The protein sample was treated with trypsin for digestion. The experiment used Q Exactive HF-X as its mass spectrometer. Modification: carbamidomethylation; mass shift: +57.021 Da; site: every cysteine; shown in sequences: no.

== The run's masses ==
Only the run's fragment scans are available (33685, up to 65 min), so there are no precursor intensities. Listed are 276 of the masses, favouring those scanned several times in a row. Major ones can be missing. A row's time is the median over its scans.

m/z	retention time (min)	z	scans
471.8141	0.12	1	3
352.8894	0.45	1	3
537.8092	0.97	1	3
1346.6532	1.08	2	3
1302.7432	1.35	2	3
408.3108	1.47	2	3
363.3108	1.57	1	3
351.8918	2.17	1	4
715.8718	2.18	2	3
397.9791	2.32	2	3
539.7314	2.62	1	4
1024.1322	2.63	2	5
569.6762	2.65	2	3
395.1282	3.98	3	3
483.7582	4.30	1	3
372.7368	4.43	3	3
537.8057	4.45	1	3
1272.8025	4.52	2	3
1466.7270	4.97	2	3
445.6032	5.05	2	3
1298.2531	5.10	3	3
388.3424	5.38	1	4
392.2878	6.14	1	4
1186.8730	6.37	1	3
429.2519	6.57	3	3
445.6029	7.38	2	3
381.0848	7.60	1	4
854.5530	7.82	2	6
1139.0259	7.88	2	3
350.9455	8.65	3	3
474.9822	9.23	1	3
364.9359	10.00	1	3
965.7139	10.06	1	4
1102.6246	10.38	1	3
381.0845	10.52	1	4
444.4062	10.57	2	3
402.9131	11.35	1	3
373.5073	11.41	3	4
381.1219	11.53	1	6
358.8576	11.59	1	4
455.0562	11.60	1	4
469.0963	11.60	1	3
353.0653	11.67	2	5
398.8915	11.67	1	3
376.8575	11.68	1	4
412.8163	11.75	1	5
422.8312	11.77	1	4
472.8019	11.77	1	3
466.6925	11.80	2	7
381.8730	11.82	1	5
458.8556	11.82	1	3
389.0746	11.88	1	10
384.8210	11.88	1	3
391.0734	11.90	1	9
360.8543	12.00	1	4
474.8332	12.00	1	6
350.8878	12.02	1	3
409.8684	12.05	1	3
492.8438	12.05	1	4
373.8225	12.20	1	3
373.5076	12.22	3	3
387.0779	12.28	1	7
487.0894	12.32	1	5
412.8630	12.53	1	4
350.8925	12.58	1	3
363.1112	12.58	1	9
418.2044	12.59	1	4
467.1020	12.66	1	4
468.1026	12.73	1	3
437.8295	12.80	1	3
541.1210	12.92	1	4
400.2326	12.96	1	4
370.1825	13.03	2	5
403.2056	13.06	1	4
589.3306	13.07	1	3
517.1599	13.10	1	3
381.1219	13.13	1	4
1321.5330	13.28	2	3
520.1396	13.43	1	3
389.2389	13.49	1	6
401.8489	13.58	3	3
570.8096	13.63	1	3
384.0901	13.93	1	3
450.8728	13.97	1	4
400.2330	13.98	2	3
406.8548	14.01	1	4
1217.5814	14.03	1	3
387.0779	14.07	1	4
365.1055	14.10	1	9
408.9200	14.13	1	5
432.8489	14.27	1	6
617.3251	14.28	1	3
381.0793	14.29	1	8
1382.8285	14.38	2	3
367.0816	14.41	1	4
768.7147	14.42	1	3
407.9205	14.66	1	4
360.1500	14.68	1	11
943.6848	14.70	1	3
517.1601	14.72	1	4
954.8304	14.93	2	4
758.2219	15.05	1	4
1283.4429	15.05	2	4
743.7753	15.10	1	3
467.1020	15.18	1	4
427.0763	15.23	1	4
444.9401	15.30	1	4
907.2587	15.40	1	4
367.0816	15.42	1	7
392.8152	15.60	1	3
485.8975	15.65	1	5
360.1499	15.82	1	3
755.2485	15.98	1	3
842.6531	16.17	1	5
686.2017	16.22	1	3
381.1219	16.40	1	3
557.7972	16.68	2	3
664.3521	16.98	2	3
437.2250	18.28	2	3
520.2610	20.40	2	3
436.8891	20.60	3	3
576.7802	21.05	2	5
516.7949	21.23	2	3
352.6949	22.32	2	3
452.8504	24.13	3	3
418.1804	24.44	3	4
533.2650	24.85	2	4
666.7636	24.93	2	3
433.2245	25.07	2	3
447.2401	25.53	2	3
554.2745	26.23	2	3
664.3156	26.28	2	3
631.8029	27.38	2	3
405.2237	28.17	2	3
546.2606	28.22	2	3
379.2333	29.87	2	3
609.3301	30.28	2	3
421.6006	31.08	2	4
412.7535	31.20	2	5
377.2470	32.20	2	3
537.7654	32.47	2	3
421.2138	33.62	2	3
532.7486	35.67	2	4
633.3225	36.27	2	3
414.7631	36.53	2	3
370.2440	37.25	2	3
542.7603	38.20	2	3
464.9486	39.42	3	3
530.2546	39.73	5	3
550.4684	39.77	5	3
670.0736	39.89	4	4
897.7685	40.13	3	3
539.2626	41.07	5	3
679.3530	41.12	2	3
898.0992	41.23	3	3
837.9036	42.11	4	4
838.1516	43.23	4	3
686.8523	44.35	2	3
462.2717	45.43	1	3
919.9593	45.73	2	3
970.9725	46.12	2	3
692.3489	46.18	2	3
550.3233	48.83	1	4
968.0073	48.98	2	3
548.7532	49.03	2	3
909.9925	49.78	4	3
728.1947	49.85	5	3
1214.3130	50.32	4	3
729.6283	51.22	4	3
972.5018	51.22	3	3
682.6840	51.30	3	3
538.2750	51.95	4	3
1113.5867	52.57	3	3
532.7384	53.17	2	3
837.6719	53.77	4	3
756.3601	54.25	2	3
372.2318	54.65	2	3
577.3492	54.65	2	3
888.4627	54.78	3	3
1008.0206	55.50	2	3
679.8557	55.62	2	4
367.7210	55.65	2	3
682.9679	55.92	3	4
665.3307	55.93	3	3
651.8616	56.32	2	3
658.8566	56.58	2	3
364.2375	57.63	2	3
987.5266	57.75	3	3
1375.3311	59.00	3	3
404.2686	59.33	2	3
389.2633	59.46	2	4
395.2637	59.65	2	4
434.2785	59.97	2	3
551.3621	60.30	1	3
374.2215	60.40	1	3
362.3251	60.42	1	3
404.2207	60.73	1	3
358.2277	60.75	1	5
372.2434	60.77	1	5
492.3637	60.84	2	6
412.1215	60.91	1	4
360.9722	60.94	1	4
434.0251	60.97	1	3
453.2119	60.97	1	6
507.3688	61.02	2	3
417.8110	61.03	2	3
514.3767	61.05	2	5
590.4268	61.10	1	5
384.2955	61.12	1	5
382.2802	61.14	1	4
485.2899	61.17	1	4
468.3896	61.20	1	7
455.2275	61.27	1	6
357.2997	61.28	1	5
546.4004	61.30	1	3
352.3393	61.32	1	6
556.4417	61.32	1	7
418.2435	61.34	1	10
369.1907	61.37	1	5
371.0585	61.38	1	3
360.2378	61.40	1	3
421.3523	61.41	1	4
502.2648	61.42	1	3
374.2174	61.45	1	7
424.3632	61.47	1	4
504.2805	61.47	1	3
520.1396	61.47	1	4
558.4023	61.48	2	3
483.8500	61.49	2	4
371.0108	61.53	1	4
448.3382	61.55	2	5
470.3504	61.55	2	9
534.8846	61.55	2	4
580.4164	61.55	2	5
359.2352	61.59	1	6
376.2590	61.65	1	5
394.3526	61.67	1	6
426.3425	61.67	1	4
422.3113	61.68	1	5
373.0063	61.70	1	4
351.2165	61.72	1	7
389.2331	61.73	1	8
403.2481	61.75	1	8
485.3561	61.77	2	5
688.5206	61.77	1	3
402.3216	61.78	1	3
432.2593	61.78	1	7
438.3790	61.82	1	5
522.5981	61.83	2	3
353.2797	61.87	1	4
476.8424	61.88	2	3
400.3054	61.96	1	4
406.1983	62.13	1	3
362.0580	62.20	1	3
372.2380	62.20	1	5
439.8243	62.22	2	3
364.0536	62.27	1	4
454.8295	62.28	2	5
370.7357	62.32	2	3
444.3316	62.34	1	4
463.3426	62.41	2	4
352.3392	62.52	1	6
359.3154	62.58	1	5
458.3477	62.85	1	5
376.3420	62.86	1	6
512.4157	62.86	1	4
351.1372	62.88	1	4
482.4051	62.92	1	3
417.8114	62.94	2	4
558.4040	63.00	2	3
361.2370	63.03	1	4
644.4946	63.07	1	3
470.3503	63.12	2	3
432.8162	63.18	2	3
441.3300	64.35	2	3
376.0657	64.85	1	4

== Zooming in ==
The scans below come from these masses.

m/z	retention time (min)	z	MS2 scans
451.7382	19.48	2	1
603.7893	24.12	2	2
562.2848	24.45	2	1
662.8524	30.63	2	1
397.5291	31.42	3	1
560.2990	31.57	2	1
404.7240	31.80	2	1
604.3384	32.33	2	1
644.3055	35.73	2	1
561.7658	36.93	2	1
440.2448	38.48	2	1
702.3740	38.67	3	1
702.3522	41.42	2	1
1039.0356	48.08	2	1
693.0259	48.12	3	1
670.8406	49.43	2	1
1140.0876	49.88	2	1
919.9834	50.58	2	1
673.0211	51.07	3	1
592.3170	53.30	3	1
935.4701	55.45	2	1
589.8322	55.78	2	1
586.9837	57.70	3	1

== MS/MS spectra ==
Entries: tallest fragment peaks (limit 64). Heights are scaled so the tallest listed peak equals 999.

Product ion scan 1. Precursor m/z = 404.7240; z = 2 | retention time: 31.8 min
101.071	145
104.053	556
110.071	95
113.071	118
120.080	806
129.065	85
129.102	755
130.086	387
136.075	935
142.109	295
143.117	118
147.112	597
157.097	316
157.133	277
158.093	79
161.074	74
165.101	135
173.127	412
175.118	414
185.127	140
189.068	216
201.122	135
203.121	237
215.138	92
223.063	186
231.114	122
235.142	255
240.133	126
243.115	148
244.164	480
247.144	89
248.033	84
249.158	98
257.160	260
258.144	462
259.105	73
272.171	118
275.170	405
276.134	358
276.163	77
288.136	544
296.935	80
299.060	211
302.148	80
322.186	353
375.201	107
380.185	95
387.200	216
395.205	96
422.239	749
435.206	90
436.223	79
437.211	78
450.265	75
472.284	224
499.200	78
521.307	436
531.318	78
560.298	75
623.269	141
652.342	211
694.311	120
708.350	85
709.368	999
Fragment assignments: imm Q at 101.071, imm M at 104.053, imm F at 120.080, a2 at 129.102, y1-17 at 130.086, y1 at 147.112, b2 at 157.097, internal-GM-28 at 161.074, internal-GM at 189.068, internal-MV-28 at 203.121, internal-MV at 231.114, internal-VF at 247.144, y2-18 at 257.160, y2-17 at 258.144, y2 at 275.170, internal-FQ at 276.134, b3 at 288.136, internal-VFQ at 375.201, b4 at 387.200, y3 at 422.239, internal-GMVF at 435.206, y4 at 521.307, y5 at 652.342, y6 at 709.368
Best hit: VGMVFQK [99%]

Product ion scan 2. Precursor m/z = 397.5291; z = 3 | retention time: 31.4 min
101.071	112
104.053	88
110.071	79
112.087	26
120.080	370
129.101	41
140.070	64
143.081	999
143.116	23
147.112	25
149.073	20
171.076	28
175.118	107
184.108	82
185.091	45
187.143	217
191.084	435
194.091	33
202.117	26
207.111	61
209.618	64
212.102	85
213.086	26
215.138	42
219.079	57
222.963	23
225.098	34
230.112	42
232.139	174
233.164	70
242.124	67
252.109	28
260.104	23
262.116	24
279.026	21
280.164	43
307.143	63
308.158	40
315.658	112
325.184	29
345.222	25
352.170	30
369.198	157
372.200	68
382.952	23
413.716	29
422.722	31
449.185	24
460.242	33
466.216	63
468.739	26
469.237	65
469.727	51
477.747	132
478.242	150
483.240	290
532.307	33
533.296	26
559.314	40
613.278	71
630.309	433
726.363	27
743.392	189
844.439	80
Fragment assignments: imm Q at 101.071, imm M at 104.053, imm H at 110.071, imm R-17 at 112.087, imm F at 120.080, y1 at 175.118, internal-TL-28 at 187.143, a2 at 191.084, internal-QT-28 at 202.117, internal-QT-18 at 212.102, internal-TL at 215.138, b2 at 219.079, internal-QT at 230.112, y2 at 232.139, y4^2 at 242.124, internal-NH at 252.109, internal-MQ at 260.104, internal-FN at 262.116, y5-17^2 at 307.143, y5^2 at 315.658, y3-17 at 352.170, y3 at 369.198, y6^2 at 372.200, y7-18^2 at 413.716, y7^2 at 422.722, y4-17 at 466.216, y8-18^2 at 477.747, y8-17^2 at 478.242, y4 at 483.240, y5-17 at 613.278, y5 at 630.309, y6-17 at 726.363, y6 at 743.392, y7 at 844.439
Best hit: SMQTLFNHGR [99%]

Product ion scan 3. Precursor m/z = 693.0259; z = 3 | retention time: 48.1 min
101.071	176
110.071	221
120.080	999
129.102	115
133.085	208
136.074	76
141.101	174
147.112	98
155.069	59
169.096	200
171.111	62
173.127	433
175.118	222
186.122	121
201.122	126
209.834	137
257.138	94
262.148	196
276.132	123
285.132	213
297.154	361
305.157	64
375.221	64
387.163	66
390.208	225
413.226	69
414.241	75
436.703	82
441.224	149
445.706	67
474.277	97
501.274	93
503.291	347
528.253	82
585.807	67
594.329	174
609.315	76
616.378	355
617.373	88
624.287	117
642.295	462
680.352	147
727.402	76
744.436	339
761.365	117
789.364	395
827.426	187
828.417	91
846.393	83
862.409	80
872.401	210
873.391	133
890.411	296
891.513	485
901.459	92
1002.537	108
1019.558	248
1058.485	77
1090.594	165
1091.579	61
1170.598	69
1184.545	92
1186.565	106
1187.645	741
Fragment assignments: imm Q at 101.071, imm H at 110.071, imm F at 120.080, internal-PA-28 at 141.101, internal-PA at 169.096, y1 at 175.118, a2 at 257.138, y2 at 262.148, internal-QF at 276.132, b2 at 285.132, internal-PAQ at 297.154, y3 at 390.208, a4 at 413.226, b8-18^2 at 436.703, b4 at 441.224, b8^2 at 445.706, y8-18^2 at 501.274, y4 at 503.291, b5 at 528.253, y10-17^2 at 585.807, y10^2 at 594.329, y5 at 616.378, b6-18 at 624.287, b6 at 642.295, y6-17 at 727.402, y6 at 744.436, a7 at 761.365, b7 at 789.364, b8-18 at 872.401, b8-17 at 873.391, b8 at 890.411, y7 at 891.513, y8-17 at 1002.537, y8 at 1019.558, b10 at 1058.485, y9 at 1090.594, b11 at 1186.565, y10 at 1187.645
Best hit: HFGVSNFTPAQFQLLQSR [99%]

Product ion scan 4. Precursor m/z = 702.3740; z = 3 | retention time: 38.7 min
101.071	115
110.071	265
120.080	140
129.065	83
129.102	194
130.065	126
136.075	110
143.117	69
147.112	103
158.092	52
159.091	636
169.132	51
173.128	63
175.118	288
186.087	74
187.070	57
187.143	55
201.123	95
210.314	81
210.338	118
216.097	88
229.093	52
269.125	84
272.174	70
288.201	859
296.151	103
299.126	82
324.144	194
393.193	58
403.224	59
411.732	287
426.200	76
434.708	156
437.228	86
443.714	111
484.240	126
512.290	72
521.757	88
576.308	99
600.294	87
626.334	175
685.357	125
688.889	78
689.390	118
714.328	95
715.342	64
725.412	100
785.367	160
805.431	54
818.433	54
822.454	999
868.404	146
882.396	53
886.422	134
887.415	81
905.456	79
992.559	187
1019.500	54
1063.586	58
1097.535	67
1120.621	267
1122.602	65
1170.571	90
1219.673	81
Fragment assignments: internal-GA-28 at 101.071, imm H at 110.071, internal-GA at 129.065, imm Y at 136.075, y1-17 at 158.092, imm W at 159.091, internal-TV-28 at 173.128, y1 at 175.118, internal-NA at 186.087, internal-TV at 201.123, a2 at 296.151, b2 at 324.144, b6^2 at 393.193, y7-17^2 at 403.224, y7^2 at 411.732, b7-18^2 at 434.708, b3 at 437.228, b7^2 at 443.714, b8-18^2 at 484.240, y4 at 512.290, b9^2 at 521.757, b4 at 600.294, y5 at 626.334, b5 at 714.328, y6 at 725.412, b6 at 785.367, y7-17 at 805.431, y7 at 822.454, b7-18 at 868.404, b7 at 886.422, y9 at 992.559, y10 at 1063.586, y11 at 1120.621, b11 at 1170.571, y12 at 1219.673
Best hit: HWLYNATVGAGLPVNHTVR [99%]

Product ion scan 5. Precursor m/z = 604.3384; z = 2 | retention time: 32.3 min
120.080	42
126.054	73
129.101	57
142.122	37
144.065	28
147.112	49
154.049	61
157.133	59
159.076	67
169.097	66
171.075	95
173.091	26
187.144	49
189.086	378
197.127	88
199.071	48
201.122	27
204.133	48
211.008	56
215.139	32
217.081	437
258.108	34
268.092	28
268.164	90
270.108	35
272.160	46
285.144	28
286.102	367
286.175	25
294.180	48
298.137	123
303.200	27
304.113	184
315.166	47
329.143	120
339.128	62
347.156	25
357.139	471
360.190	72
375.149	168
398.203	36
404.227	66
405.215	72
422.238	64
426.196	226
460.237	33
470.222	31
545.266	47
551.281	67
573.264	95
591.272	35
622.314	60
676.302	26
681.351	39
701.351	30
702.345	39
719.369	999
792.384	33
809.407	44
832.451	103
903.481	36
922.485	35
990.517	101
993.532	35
Fragment assignments: y1-18 at 129.101, y1 at 147.112, a2 at 187.144, b2-18 at 197.127, y2 at 204.133, b2 at 215.139, b3-18 at 268.164, b3 at 286.175, y3 at 303.200, y7^2 at 405.215, y6 at 681.351, y7-17 at 792.384, y7 at 809.407, y8 at 922.485, y9 at 993.532
Best hit: LTAIQTNYVGK [90%]

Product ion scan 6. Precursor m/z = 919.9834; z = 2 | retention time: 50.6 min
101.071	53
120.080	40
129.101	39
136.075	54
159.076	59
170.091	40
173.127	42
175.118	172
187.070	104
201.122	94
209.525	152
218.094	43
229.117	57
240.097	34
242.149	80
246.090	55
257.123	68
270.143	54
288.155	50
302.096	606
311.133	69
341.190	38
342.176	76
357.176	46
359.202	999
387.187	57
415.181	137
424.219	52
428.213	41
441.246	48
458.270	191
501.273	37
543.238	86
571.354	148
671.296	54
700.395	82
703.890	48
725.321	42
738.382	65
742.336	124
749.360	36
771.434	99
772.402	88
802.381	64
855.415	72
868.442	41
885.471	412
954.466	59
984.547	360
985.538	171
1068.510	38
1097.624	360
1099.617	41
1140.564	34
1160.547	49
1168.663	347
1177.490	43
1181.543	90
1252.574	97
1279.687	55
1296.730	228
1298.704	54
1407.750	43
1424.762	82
Fragment assignments: imm Q at 101.071, a2 at 159.076, y1 at 175.118, b2 at 187.070, internal-DL-28 at 201.122, internal-DL at 229.117, internal-LQ at 242.149, internal-QQ at 257.123, b3 at 302.096, y3-18 at 341.190, y3-17 at 342.176, internal-DLQ at 357.176, y3 at 359.202, a4 at 387.187, b4 at 415.181, internal-ADLQ at 428.213, y4-17 at 441.246, y4 at 458.270, b5 at 543.238, y5 at 571.354, b6 at 671.296, y6 at 700.395, y13-18^2 at 703.890, b7 at 742.336, y7 at 771.434, b8 at 855.415, y8-17 at 868.442, y8 at 885.471, y9 at 984.547, y10 at 1097.624, y11 at 1168.663, y12-17 at 1279.687, y12 at 1296.730, y13-17 at 1407.750
Best hit: DADLQQALVNAELVPSR [99%]

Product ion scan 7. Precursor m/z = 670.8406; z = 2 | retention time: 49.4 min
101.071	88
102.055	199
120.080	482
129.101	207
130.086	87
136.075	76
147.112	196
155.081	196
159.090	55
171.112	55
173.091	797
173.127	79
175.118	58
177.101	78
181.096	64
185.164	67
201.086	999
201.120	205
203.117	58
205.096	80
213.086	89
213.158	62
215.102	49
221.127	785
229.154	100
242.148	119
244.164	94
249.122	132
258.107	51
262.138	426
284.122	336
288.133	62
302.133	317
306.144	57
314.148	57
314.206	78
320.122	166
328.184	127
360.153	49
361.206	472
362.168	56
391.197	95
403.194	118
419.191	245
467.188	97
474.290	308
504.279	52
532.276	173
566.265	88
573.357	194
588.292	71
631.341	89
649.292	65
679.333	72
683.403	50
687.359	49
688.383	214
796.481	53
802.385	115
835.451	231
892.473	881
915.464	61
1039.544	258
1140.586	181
Fragment assignments: imm E at 102.055, imm F at 120.080, y1-18 at 129.101, y1-17 at 130.086, y1 at 147.112, a2 at 173.091, internal-FG-28 at 177.101, internal-VI-28 at 185.164, b2 at 201.086, internal-FG at 205.096, internal-VI at 213.158, internal-DV at 215.102, internal-TF-28 at 221.127, internal-TF at 249.122, y2 at 262.138, b3-18 at 284.122, internal-TFG-18 at 288.133, b3 at 302.133, internal-TFG at 306.144, internal-GFD at 320.122, internal-DVI at 328.184, y3 at 361.206, internal-FDV at 362.168, internal-GFDV at 419.191, internal-FGFD at 467.188, y4 at 474.290, y5 at 573.357, y6 at 688.383, y7 at 835.451, y8 at 892.473, y9 at 1039.544, y10 at 1140.586
Best hit: AETFGFDVIVDK [99%]
Looks chimeric with: LKDGVGLLPTVLDVTENPK, charge 3, m/z 670.05; its peaks: y2 at 244.164, y5 at 588.292, b7 at 683.403, y6 at 687.359, y7 at 802.385

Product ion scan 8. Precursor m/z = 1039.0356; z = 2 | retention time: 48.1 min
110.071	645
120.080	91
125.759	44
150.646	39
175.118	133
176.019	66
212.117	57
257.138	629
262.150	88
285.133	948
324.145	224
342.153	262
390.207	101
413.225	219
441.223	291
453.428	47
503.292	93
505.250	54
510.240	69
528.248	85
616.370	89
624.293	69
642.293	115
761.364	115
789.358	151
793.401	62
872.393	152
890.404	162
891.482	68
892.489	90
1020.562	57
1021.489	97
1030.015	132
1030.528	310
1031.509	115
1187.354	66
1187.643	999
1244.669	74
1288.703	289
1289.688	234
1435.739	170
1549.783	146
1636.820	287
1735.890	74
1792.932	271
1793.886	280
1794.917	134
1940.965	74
Same neutral mass as scan 3, at another charge and at about the same time. The peaks in common include that scan's b7, b8, y1, y2, y3, y4, y5 and y10.
Fragment assignments: imm H at 110.071, imm F at 120.080, y1 at 175.118, a2 at 257.138, y2 at 262.150, b2 at 285.133, b3-18 at 324.145, b3 at 342.153, y3 at 390.207, a4 at 413.225, b4 at 441.223, y4 at 503.292, b5-18 at 510.240, b5 at 528.248, y5 at 616.370, b6-18 at 624.293, b6 at 642.293, a7 at 761.364, b7 at 789.358, b8-18 at 872.393, b8 at 890.404, y7 at 891.482, prec-18^2 at 1030.015, prec-17^2 at 1030.528, y10 at 1187.643, y11 at 1288.703, y12 at 1435.739, y13 at 1549.783, y14 at 1636.820, y15 at 1735.890, y16 at 1792.932
Best hit: HFGVSNFTPAQFQLLQSR [99%]

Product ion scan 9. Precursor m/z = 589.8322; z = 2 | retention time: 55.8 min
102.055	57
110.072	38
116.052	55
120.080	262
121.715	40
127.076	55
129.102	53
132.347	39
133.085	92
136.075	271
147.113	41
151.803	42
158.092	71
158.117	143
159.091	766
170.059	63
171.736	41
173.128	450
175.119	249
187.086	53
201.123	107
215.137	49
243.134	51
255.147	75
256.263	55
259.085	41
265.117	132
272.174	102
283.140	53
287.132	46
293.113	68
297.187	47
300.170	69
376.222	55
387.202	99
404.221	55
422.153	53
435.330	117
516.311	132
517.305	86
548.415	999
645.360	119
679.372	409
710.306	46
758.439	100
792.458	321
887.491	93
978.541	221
Fragment assignments: imm E at 102.055, imm Y at 136.075, y1-17 at 158.092, imm W at 159.091, a2 at 173.128, y1 at 175.119, b2 at 201.123, internal-LW-28 at 272.174, y2-17 at 287.132, internal-LW at 300.170, internal-YLV at 376.222, b3 at 387.202, y4 at 516.311, y5 at 679.372, y6 at 792.458, y7 at 978.541
Best hit: SLWLYLVER [99%]

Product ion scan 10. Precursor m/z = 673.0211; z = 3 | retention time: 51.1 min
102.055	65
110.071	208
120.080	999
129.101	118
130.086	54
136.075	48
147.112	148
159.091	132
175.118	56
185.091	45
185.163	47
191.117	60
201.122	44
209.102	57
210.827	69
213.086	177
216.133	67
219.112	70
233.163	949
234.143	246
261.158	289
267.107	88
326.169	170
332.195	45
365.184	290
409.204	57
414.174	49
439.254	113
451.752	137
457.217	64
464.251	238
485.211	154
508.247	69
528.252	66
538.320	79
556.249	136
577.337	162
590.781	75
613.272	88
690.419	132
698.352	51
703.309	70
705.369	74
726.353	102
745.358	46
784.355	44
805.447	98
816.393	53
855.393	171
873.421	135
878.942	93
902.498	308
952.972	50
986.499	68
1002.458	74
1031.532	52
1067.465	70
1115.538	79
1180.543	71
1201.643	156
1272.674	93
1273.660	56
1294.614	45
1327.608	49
Fragment assignments: imm E at 102.055, imm H at 110.071, imm F at 120.080, y1-18 at 129.101, y1-17 at 130.086, y1 at 147.112, internal-PD-28 at 185.091, internal-FA-28 at 191.117, internal-HA at 209.102, internal-PD at 213.086, y2-18 at 216.133, internal-FA at 219.112, a2 at 233.163, y2 at 234.143, b2 at 261.158, internal-EH at 267.107, internal-PDI at 326.169, b3 at 332.195, y3 at 365.184, internal-FEH at 414.174, internal-PDII at 439.254, y8^2 at 451.752, y4 at 464.251, internal-AFEH at 485.211, internal-PDIIV at 538.320, y5 at 577.337, y6 at 690.419, y13^2 at 705.369, b6 at 745.358, y7 at 805.447, b7 at 816.393, b8-18 at 855.393, b8 at 873.421, y16^2 at 878.942, y8 at 902.498, b9 at 986.499, y9 at 1031.532, b10 at 1115.538, y11 at 1201.643, y12 at 1272.674, b12 at 1327.608
Best hit: LFAFEHAGIEPDIIVMSK [99%]

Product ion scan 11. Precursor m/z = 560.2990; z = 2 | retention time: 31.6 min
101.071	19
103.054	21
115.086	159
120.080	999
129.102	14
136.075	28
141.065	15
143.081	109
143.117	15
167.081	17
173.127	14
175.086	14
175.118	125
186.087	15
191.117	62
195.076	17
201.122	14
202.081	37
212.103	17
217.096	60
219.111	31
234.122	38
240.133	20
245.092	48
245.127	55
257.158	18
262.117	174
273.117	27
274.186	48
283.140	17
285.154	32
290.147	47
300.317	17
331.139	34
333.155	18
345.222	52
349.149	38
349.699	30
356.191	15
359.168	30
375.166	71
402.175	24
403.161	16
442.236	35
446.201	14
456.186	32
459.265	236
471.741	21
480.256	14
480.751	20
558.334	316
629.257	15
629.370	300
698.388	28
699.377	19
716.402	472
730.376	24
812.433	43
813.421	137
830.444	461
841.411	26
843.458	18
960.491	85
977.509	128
Fragment assignments: a2 at 115.086, imm F at 120.080, b2 at 143.081, y1 at 175.118, internal-NA at 186.087, internal-AF-28 at 191.117, internal-NS at 202.081, internal-AF at 219.111, internal-FN-28 at 234.122, y2-17 at 257.158, internal-FN at 262.117, internal-NSA at 273.117, y2 at 274.186, internal-AVN at 285.154, b3 at 290.147, internal-FNS-18 at 331.139, internal-AFN at 333.155, y3 at 345.222, internal-FNS at 349.149, y7-18^2 at 349.699, internal-AVNA at 356.191, y4-17 at 442.236, y4 at 459.265, y9-18^2 at 480.256, y9-17^2 at 480.751, y5 at 558.334, y6 at 629.370, y7-18 at 698.388, y7-17 at 699.377, y7 at 716.402, y8-18 at 812.433, y8-17 at 813.421, y8 at 830.444, y9-17 at 960.491, y9 at 977.509
Best hit: AAFNSAVNAVR [99%]

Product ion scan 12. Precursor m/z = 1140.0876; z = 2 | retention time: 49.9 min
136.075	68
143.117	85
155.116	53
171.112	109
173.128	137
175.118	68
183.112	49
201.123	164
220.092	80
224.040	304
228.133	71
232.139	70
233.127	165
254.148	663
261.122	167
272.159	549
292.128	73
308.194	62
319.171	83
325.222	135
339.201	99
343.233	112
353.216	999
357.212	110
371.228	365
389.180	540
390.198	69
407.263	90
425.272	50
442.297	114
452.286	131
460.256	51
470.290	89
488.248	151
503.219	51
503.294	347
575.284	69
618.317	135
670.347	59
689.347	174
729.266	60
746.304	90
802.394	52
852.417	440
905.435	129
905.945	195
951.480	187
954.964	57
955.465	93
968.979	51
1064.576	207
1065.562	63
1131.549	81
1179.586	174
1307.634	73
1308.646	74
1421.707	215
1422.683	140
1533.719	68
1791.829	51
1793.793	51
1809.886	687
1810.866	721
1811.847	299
Fragment assignments: imm Y at 136.075, a2 at 143.117, b2 at 171.112, internal-TV-28 at 173.128, y1 at 175.118, internal-TV-18 at 183.112, internal-TV at 201.123, y2 at 232.139, internal-PY-28 at 233.127, b3-18 at 254.148, internal-PY at 261.122, b3 at 272.159, internal-YQ at 292.128, y3 at 319.171, a4 at 343.233, b4-18 at 353.216, b4 at 371.228, internal-PYQ at 389.180, a5 at 442.297, b5-18 at 452.286, b5 at 470.290, internal-VPYQ at 488.248, internal-PYQN at 503.219, y5 at 503.294, y6 at 618.317, y7 at 689.347, internal-PYQNQD at 746.304, y8 at 852.417, y16^2 at 905.435, y16^2 iso1 at 905.945, y9 at 951.480, y17^2 at 954.964, b9-17 at 955.465, y10 at 1064.576, prec-17^2 at 1131.549, y11 at 1179.586, y12 at 1307.634, y12 iso1 at 1308.646, y13 at 1421.707, y16-18 at 1791.829, y16 at 1809.886
Best hit: GITVVPYQNQDLVYADLASGR [99%]

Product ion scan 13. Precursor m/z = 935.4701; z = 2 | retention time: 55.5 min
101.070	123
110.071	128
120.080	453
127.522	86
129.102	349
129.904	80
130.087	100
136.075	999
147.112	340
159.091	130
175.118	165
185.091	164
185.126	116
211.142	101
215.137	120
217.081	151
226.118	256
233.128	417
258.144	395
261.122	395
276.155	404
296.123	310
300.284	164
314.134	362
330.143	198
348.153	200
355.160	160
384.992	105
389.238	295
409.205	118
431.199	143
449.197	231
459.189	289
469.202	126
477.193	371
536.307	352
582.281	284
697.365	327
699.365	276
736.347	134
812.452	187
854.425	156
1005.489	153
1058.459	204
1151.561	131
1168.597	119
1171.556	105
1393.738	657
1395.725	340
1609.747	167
Fragment assignments: imm Q at 101.070, imm F at 120.080, y1-18 at 129.102, y1-17 at 130.087, imm Y at 136.075, y1 at 147.112, internal-PS at 185.091, internal-SE at 217.081, internal-PQ at 226.118, a2 at 233.128, y2-18 at 258.144, b2 at 261.122, y2 at 276.155, internal-PSE-18 at 296.123, internal-PSE at 314.134, b3-18 at 330.143, b3 at 348.153, internal-EPQ at 355.160, y3 at 389.238, a4 at 449.197, b4-18 at 459.189, internal-PQEN at 469.202, b4 at 477.193, y4 at 536.307, y11^2 at 697.365, y5 at 699.365, y6 at 812.452, b9 at 1058.459, b10 at 1171.556, y11 at 1393.738
Best hit: YPSEPQENILYFIEK [98%]

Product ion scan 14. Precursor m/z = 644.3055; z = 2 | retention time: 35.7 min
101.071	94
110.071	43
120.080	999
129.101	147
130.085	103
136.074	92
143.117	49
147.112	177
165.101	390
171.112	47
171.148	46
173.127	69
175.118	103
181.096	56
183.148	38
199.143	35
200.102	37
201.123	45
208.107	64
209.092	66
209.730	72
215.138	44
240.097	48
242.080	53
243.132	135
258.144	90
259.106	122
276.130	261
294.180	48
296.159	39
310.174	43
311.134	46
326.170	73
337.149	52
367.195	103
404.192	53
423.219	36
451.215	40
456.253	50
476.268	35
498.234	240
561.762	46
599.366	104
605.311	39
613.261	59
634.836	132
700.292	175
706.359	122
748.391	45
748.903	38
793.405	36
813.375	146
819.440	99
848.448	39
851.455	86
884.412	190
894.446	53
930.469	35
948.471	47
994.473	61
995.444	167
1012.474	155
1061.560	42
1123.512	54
Fragment assignments: imm Q at 101.071, imm F at 120.080, y1-18 at 129.101, y1-17 at 130.085, imm Y at 136.074, y1 at 147.112, internal-LS-28 at 173.127, internal-QA at 200.102, internal-LS at 201.123, b2-17 at 259.106, b2 at 276.130, y2 at 310.174, y3 at 367.195, b3 at 404.192, y4 at 498.234, y10-18^2 at 561.762, y5 at 613.261, y6 at 700.292, y7 at 813.375, y8 at 884.412, y9-17 at 995.444, y9 at 1012.474
Best hit: FQQALSDMGYK [99%]
Looks chimeric with: QPLELTETVEK, charge 2, m/z 643.85; its peaks: y4 at 476.268, y5 at 605.311, y6 at 706.359, y7 at 819.440, y9 at 1061.560

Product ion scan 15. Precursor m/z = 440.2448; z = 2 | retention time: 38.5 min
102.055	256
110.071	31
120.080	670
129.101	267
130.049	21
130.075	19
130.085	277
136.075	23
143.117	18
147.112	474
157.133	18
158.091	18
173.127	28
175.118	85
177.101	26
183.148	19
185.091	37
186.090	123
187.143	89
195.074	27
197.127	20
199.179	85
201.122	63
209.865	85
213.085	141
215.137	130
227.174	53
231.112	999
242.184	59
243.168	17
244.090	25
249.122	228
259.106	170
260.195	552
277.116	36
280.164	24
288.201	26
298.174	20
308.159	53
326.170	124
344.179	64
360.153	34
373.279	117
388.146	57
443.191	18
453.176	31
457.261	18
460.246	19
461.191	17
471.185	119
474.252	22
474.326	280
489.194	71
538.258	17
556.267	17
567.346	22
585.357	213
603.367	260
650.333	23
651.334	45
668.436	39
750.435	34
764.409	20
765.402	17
Fragment assignments: a1 at 102.055, imm F at 120.080, y1-18 at 129.101, y1-17 at 130.085, y1 at 147.112, internal-TI-28 at 187.143, internal-TI-18 at 197.127, internal-IL-28 at 199.179, internal-TI at 215.137, internal-IL at 227.174, y2-18 at 242.184, y2-17 at 243.168, a2 at 249.122, b2-18 at 259.106, y2 at 260.195, b2 at 277.116, internal-ETI-18 at 326.170, internal-ETI at 344.179, y3 at 373.279, b3-18 at 388.146, internal-ETIL at 457.261, y4 at 474.326, b4-18 at 489.194, y5-18 at 585.357, y5 at 603.367, y6 at 750.435
Best hit: EFETILK [99%]

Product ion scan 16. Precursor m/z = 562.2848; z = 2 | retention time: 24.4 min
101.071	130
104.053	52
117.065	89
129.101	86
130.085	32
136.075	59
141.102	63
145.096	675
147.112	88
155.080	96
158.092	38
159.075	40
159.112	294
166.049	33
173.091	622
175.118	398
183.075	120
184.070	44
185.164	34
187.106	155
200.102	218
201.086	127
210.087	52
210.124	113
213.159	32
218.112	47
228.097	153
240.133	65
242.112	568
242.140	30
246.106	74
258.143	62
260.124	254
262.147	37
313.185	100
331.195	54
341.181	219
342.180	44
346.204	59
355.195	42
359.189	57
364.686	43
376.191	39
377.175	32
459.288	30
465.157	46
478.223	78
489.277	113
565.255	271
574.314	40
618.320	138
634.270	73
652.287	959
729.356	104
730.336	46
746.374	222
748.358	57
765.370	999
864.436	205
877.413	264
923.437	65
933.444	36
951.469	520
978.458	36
Fragment assignments: a2 at 145.096, b2-18 at 155.080, y1-17 at 158.092, internal-AS at 159.075, internal-SV-28 at 159.112, b2 at 173.091, y1 at 175.118, internal-VL-28 at 185.164, internal-SV at 187.106, internal-VL at 213.159, internal-ASV-18 at 240.133, b3-18 at 242.112, internal-ASV at 258.143, b3 at 260.124, a4 at 331.195, b4-18 at 341.181, b4 at 359.189, y3 at 377.175, y4 at 478.223, y5 at 565.255, y6-18 at 634.270, y6 at 652.287, y7 at 765.370, y8 at 864.436, y9 at 951.469
Best hit: TASVLSSTSDR [99%]

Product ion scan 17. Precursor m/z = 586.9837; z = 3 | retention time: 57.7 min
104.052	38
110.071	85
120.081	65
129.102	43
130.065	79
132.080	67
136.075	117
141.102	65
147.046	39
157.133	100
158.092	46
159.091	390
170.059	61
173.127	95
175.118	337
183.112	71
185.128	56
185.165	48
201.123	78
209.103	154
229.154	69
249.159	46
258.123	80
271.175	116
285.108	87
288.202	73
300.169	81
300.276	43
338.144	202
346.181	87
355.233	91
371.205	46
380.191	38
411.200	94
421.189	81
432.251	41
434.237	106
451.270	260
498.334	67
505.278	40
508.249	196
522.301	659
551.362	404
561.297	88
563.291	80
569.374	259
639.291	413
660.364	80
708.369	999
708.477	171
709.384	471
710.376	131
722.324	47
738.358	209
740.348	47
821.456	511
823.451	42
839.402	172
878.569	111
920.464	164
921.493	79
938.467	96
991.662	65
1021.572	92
Fragment assignments: imm M at 104.052, imm H at 110.071, imm Y at 136.075, y1-17 at 158.092, imm W at 159.091, internal-VT-28 at 173.127, y1 at 175.118, internal-VT-18 at 183.112, internal-VT at 201.123, b2 at 209.103, internal-WA at 258.123, y2-17 at 271.175, y2 at 288.202, internal-LW at 300.169, b3 at 338.144, y5-17^2 at 346.181, internal-LWA at 371.205, internal-HEL at 380.191, b8-18^2 at 411.200, internal-WAY at 421.189, y3-17 at 434.237, y4-17 at 505.278, b5 at 508.249, y4 at 522.301, b6 at 639.291, b7 at 738.358, y6 at 821.456, b8 at 839.402, b9-18 at 920.464, b9 at 938.467, y8 at 1021.572
Best hit: AHELGMVTVLWAYLR [99%]

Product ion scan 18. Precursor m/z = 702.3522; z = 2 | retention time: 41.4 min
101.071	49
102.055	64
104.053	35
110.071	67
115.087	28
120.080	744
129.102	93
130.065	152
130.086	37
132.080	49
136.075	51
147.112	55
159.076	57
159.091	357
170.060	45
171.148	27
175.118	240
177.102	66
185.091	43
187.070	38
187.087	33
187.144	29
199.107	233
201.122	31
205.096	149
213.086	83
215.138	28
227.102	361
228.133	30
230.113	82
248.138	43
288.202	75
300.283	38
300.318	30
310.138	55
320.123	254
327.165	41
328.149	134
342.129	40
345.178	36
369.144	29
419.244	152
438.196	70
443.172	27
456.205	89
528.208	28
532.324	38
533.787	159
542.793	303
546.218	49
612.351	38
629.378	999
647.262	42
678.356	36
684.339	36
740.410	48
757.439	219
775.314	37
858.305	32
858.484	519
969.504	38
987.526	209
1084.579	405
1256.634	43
Fragment assignments: imm Q at 101.071, imm E at 102.055, imm M at 104.053, imm F at 120.080, y1 at 175.118, a2 at 177.102, internal-DP-28 at 185.091, b2-18 at 187.087, internal-PE-28 at 199.107, b2 at 205.096, internal-DP at 213.086, internal-PE at 227.102, internal-TQ at 230.113, y2 at 288.202, internal-PET-18 at 310.138, b3 at 320.123, internal-TQP at 327.165, internal-PET at 328.149, internal-DPE at 342.129, y3 at 419.244, internal-PETQ at 456.205, b5-18 at 528.208, y4 at 532.324, y9-18^2 at 533.787, y9^2 at 542.793, b5 at 546.218, y5-17 at 612.351, y5 at 629.378, b6 at 647.262, y6-17 at 740.410, y6 at 757.439, y7 at 858.484, y8 at 987.526, y9 at 1084.579, y11 at 1256.634
Best hit: FGDPETQPIMLR [99%]

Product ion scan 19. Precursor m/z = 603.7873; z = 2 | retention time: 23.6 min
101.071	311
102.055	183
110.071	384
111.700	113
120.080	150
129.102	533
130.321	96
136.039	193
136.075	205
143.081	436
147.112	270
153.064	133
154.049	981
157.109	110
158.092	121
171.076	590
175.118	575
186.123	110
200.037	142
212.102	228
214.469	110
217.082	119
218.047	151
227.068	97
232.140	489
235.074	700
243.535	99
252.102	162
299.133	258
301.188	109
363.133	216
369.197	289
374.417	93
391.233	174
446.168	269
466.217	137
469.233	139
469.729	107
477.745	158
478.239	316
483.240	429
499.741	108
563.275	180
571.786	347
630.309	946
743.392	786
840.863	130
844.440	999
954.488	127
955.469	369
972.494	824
Compared with scan 2, the neutral mass is about 15.99 Da heavier. The peaks in common include scan 2's y1, y2, y3, y4, y5, y6 and y7. Moved by the same mass: scan 2's b2 to 235.074.
Fragment assignments: imm Q at 101.071, imm H at 110.071, imm F at 120.080, y1-18 at 157.109, y1-17 at 158.092, b2-64 at 171.076, y1 at 175.118, y2 at 232.140, b2 at 235.074, b3-64 at 299.133, b3 at 363.133, y3 at 369.197, b4-18 at 446.168, y4-17 at 466.217, y8-18^2 at 477.745, y8-17^2 at 478.239, y4 at 483.240, prec-64^2 at 571.786, y5 at 630.309, y6 at 743.392, y7 at 844.440, y8-18 at 954.488, y8-17 at 955.469, y8 at 972.494
Best hit: SM(+15.99)QTLFNHGR [99%]

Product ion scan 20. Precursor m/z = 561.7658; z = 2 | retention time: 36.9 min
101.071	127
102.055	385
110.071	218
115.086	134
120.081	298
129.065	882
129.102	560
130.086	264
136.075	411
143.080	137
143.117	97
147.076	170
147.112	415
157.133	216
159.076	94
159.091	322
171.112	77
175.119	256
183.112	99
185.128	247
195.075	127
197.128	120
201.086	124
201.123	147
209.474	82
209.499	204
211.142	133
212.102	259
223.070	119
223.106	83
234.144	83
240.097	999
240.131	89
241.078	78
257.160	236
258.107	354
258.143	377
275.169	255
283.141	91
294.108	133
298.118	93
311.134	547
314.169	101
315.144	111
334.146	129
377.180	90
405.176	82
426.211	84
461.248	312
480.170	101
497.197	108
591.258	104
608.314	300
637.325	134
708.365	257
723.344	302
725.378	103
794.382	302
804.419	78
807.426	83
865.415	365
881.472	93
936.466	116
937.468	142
Fragment assignments: imm Q at 101.071, a1 at 102.055, internal-AA-28 at 115.086, imm F at 120.081, y1-18 at 129.102, y1-17 at 130.086, internal-AA at 143.080, y1 at 147.112, imm W at 159.091, b2-18 at 240.097, b2-17 at 241.078, y2-18 at 257.160, b2 at 258.107, y2-17 at 258.143, y2 at 275.169, b3-18 at 311.134, internal-WQ at 315.144, internal-AADF at 405.176, y3 at 461.248, b5-18 at 497.197, y4 at 608.314, y5 at 723.344, y6 at 794.382, y7 at 865.415
Best hit: EQAADFWQK [99%]
Looks chimeric with: LAEVAGEYLR, charge 2, m/z 560.80; its peaks: y1 at 175.119, b2 at 185.128, b3 at 314.169, y5 at 637.325, y6 at 708.365, y7 at 807.426

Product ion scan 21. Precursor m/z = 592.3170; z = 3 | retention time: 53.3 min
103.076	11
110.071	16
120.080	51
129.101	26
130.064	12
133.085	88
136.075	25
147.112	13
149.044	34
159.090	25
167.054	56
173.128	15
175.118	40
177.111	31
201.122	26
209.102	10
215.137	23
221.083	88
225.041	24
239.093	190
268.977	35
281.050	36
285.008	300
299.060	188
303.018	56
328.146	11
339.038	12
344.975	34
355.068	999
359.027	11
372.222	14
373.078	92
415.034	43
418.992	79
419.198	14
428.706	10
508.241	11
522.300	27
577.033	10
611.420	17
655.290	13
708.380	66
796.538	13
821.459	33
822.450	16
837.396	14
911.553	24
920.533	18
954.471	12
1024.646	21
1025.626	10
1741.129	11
Relative to scan 17, this peptide measures about 16.00 Da heavier. The peaks in common include scan 17's b2, y1, y4 and y6. Moved by the same mass: scan 17's b6 to 655.290, b9 to 954.471.
Fragment assignments: imm H at 110.071, imm Y at 136.075, imm W at 159.090, y1 at 175.118, b2 at 209.102, b6^2 at 328.146, b8-18^2 at 419.198, y4 at 522.300, b6 at 655.290, y5 at 708.380, y6 at 821.459, b8-18 at 837.396, y7 at 920.533, b9 at 954.471
Best hit: AHELGM(+15.99)VTVLWAYLR [90%]

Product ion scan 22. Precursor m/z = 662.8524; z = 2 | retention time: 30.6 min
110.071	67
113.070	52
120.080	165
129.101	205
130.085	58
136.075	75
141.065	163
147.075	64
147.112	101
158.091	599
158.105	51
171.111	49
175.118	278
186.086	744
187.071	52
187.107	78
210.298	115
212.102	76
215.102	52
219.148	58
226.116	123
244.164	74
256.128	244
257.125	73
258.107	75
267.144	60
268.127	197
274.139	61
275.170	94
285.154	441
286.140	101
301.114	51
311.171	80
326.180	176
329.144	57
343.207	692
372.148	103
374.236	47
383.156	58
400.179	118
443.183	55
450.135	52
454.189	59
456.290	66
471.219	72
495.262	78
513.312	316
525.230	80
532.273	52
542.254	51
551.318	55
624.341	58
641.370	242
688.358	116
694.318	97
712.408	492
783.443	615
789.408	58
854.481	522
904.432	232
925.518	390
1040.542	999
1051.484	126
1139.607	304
Fragment assignments: a2 at 158.091, internal-AV at 171.111, y1 at 175.118, b2 at 186.086, internal-DA at 187.071, internal-VD-28 at 187.107, internal-VD at 215.102, internal-AQG at 257.125, internal-DAA at 258.107, b3-18 at 267.144, b3-17 at 268.127, b3 at 285.154, internal-AVD at 286.140, y3-17 at 326.180, internal-DAAA at 329.144, y3 at 343.207, b4-17 at 383.156, b4 at 400.179, b5-17 at 454.189, y4 at 456.290, b5 at 471.219, y5 at 513.312, b6-17 at 525.230, b6 at 542.254, y6-17 at 624.341, y6 at 641.370, y7 at 712.408, y8 at 783.443, y9 at 854.481, y10 at 925.518, y11 at 1040.542, y12 at 1139.607
Best hit: NAVDAAAAQGIPAR [99%]

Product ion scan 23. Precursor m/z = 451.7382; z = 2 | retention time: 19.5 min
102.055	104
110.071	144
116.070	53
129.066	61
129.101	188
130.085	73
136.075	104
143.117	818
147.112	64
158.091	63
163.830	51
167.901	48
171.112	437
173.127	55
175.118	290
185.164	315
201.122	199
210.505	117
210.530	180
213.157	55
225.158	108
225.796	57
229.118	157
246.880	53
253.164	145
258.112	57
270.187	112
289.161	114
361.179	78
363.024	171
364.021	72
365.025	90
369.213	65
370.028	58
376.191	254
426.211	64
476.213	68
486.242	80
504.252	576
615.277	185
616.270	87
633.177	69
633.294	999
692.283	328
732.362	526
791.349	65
Fragment assignments: imm E at 102.055, a2 at 143.117, y1-17 at 158.091, b2 at 171.112, y1 at 175.118, internal-LV-28 at 185.164, internal-VE-28 at 201.122, internal-LV at 213.157, internal-VE at 229.118, y2 at 289.161, y3 at 376.191, y4-18 at 486.242, y4 at 504.252, y5-18 at 615.277, y5-17 at 616.270, y5 at 633.294, y6 at 732.362
Best hit: GLVEQSNR [99%]

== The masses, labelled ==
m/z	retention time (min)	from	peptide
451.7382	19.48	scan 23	GLVEQSNR
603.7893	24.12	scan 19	SM(+15.99)QTLFNHGR
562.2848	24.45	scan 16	TASVLSSTSDR
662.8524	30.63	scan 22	NAVDAAAAQGIPAR
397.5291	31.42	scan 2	SMQTLFNHGR
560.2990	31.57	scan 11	AAFNSAVNAVR
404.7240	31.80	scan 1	VGMVFQK
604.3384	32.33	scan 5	LTAIQTNYVGK
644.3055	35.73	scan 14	FQQALSDMGYK
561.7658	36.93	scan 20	EQAADFWQK
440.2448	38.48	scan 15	EFETILK
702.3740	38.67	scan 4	HWLYNATVGAGLPVNHTVR
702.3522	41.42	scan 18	FGDPETQPIMLR
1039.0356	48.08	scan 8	HFGVSNFTPAQFQLLQSR
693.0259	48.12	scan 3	HFGVSNFTPAQFQLLQSR
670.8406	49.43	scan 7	AETFGFDVIVDK
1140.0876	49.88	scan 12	GITVVPYQNQDLVYADLASGR
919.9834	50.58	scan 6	DADLQQALVNAELVPSR
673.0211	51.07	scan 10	LFAFEHAGIEPDIIVMSK
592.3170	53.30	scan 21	AHELGM(+15.99)VTVLWAYLR
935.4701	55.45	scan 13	YPSEPQENILYFIEK
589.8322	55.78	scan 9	SLWLYLVER
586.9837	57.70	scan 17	AHELGMVTVLWAYLR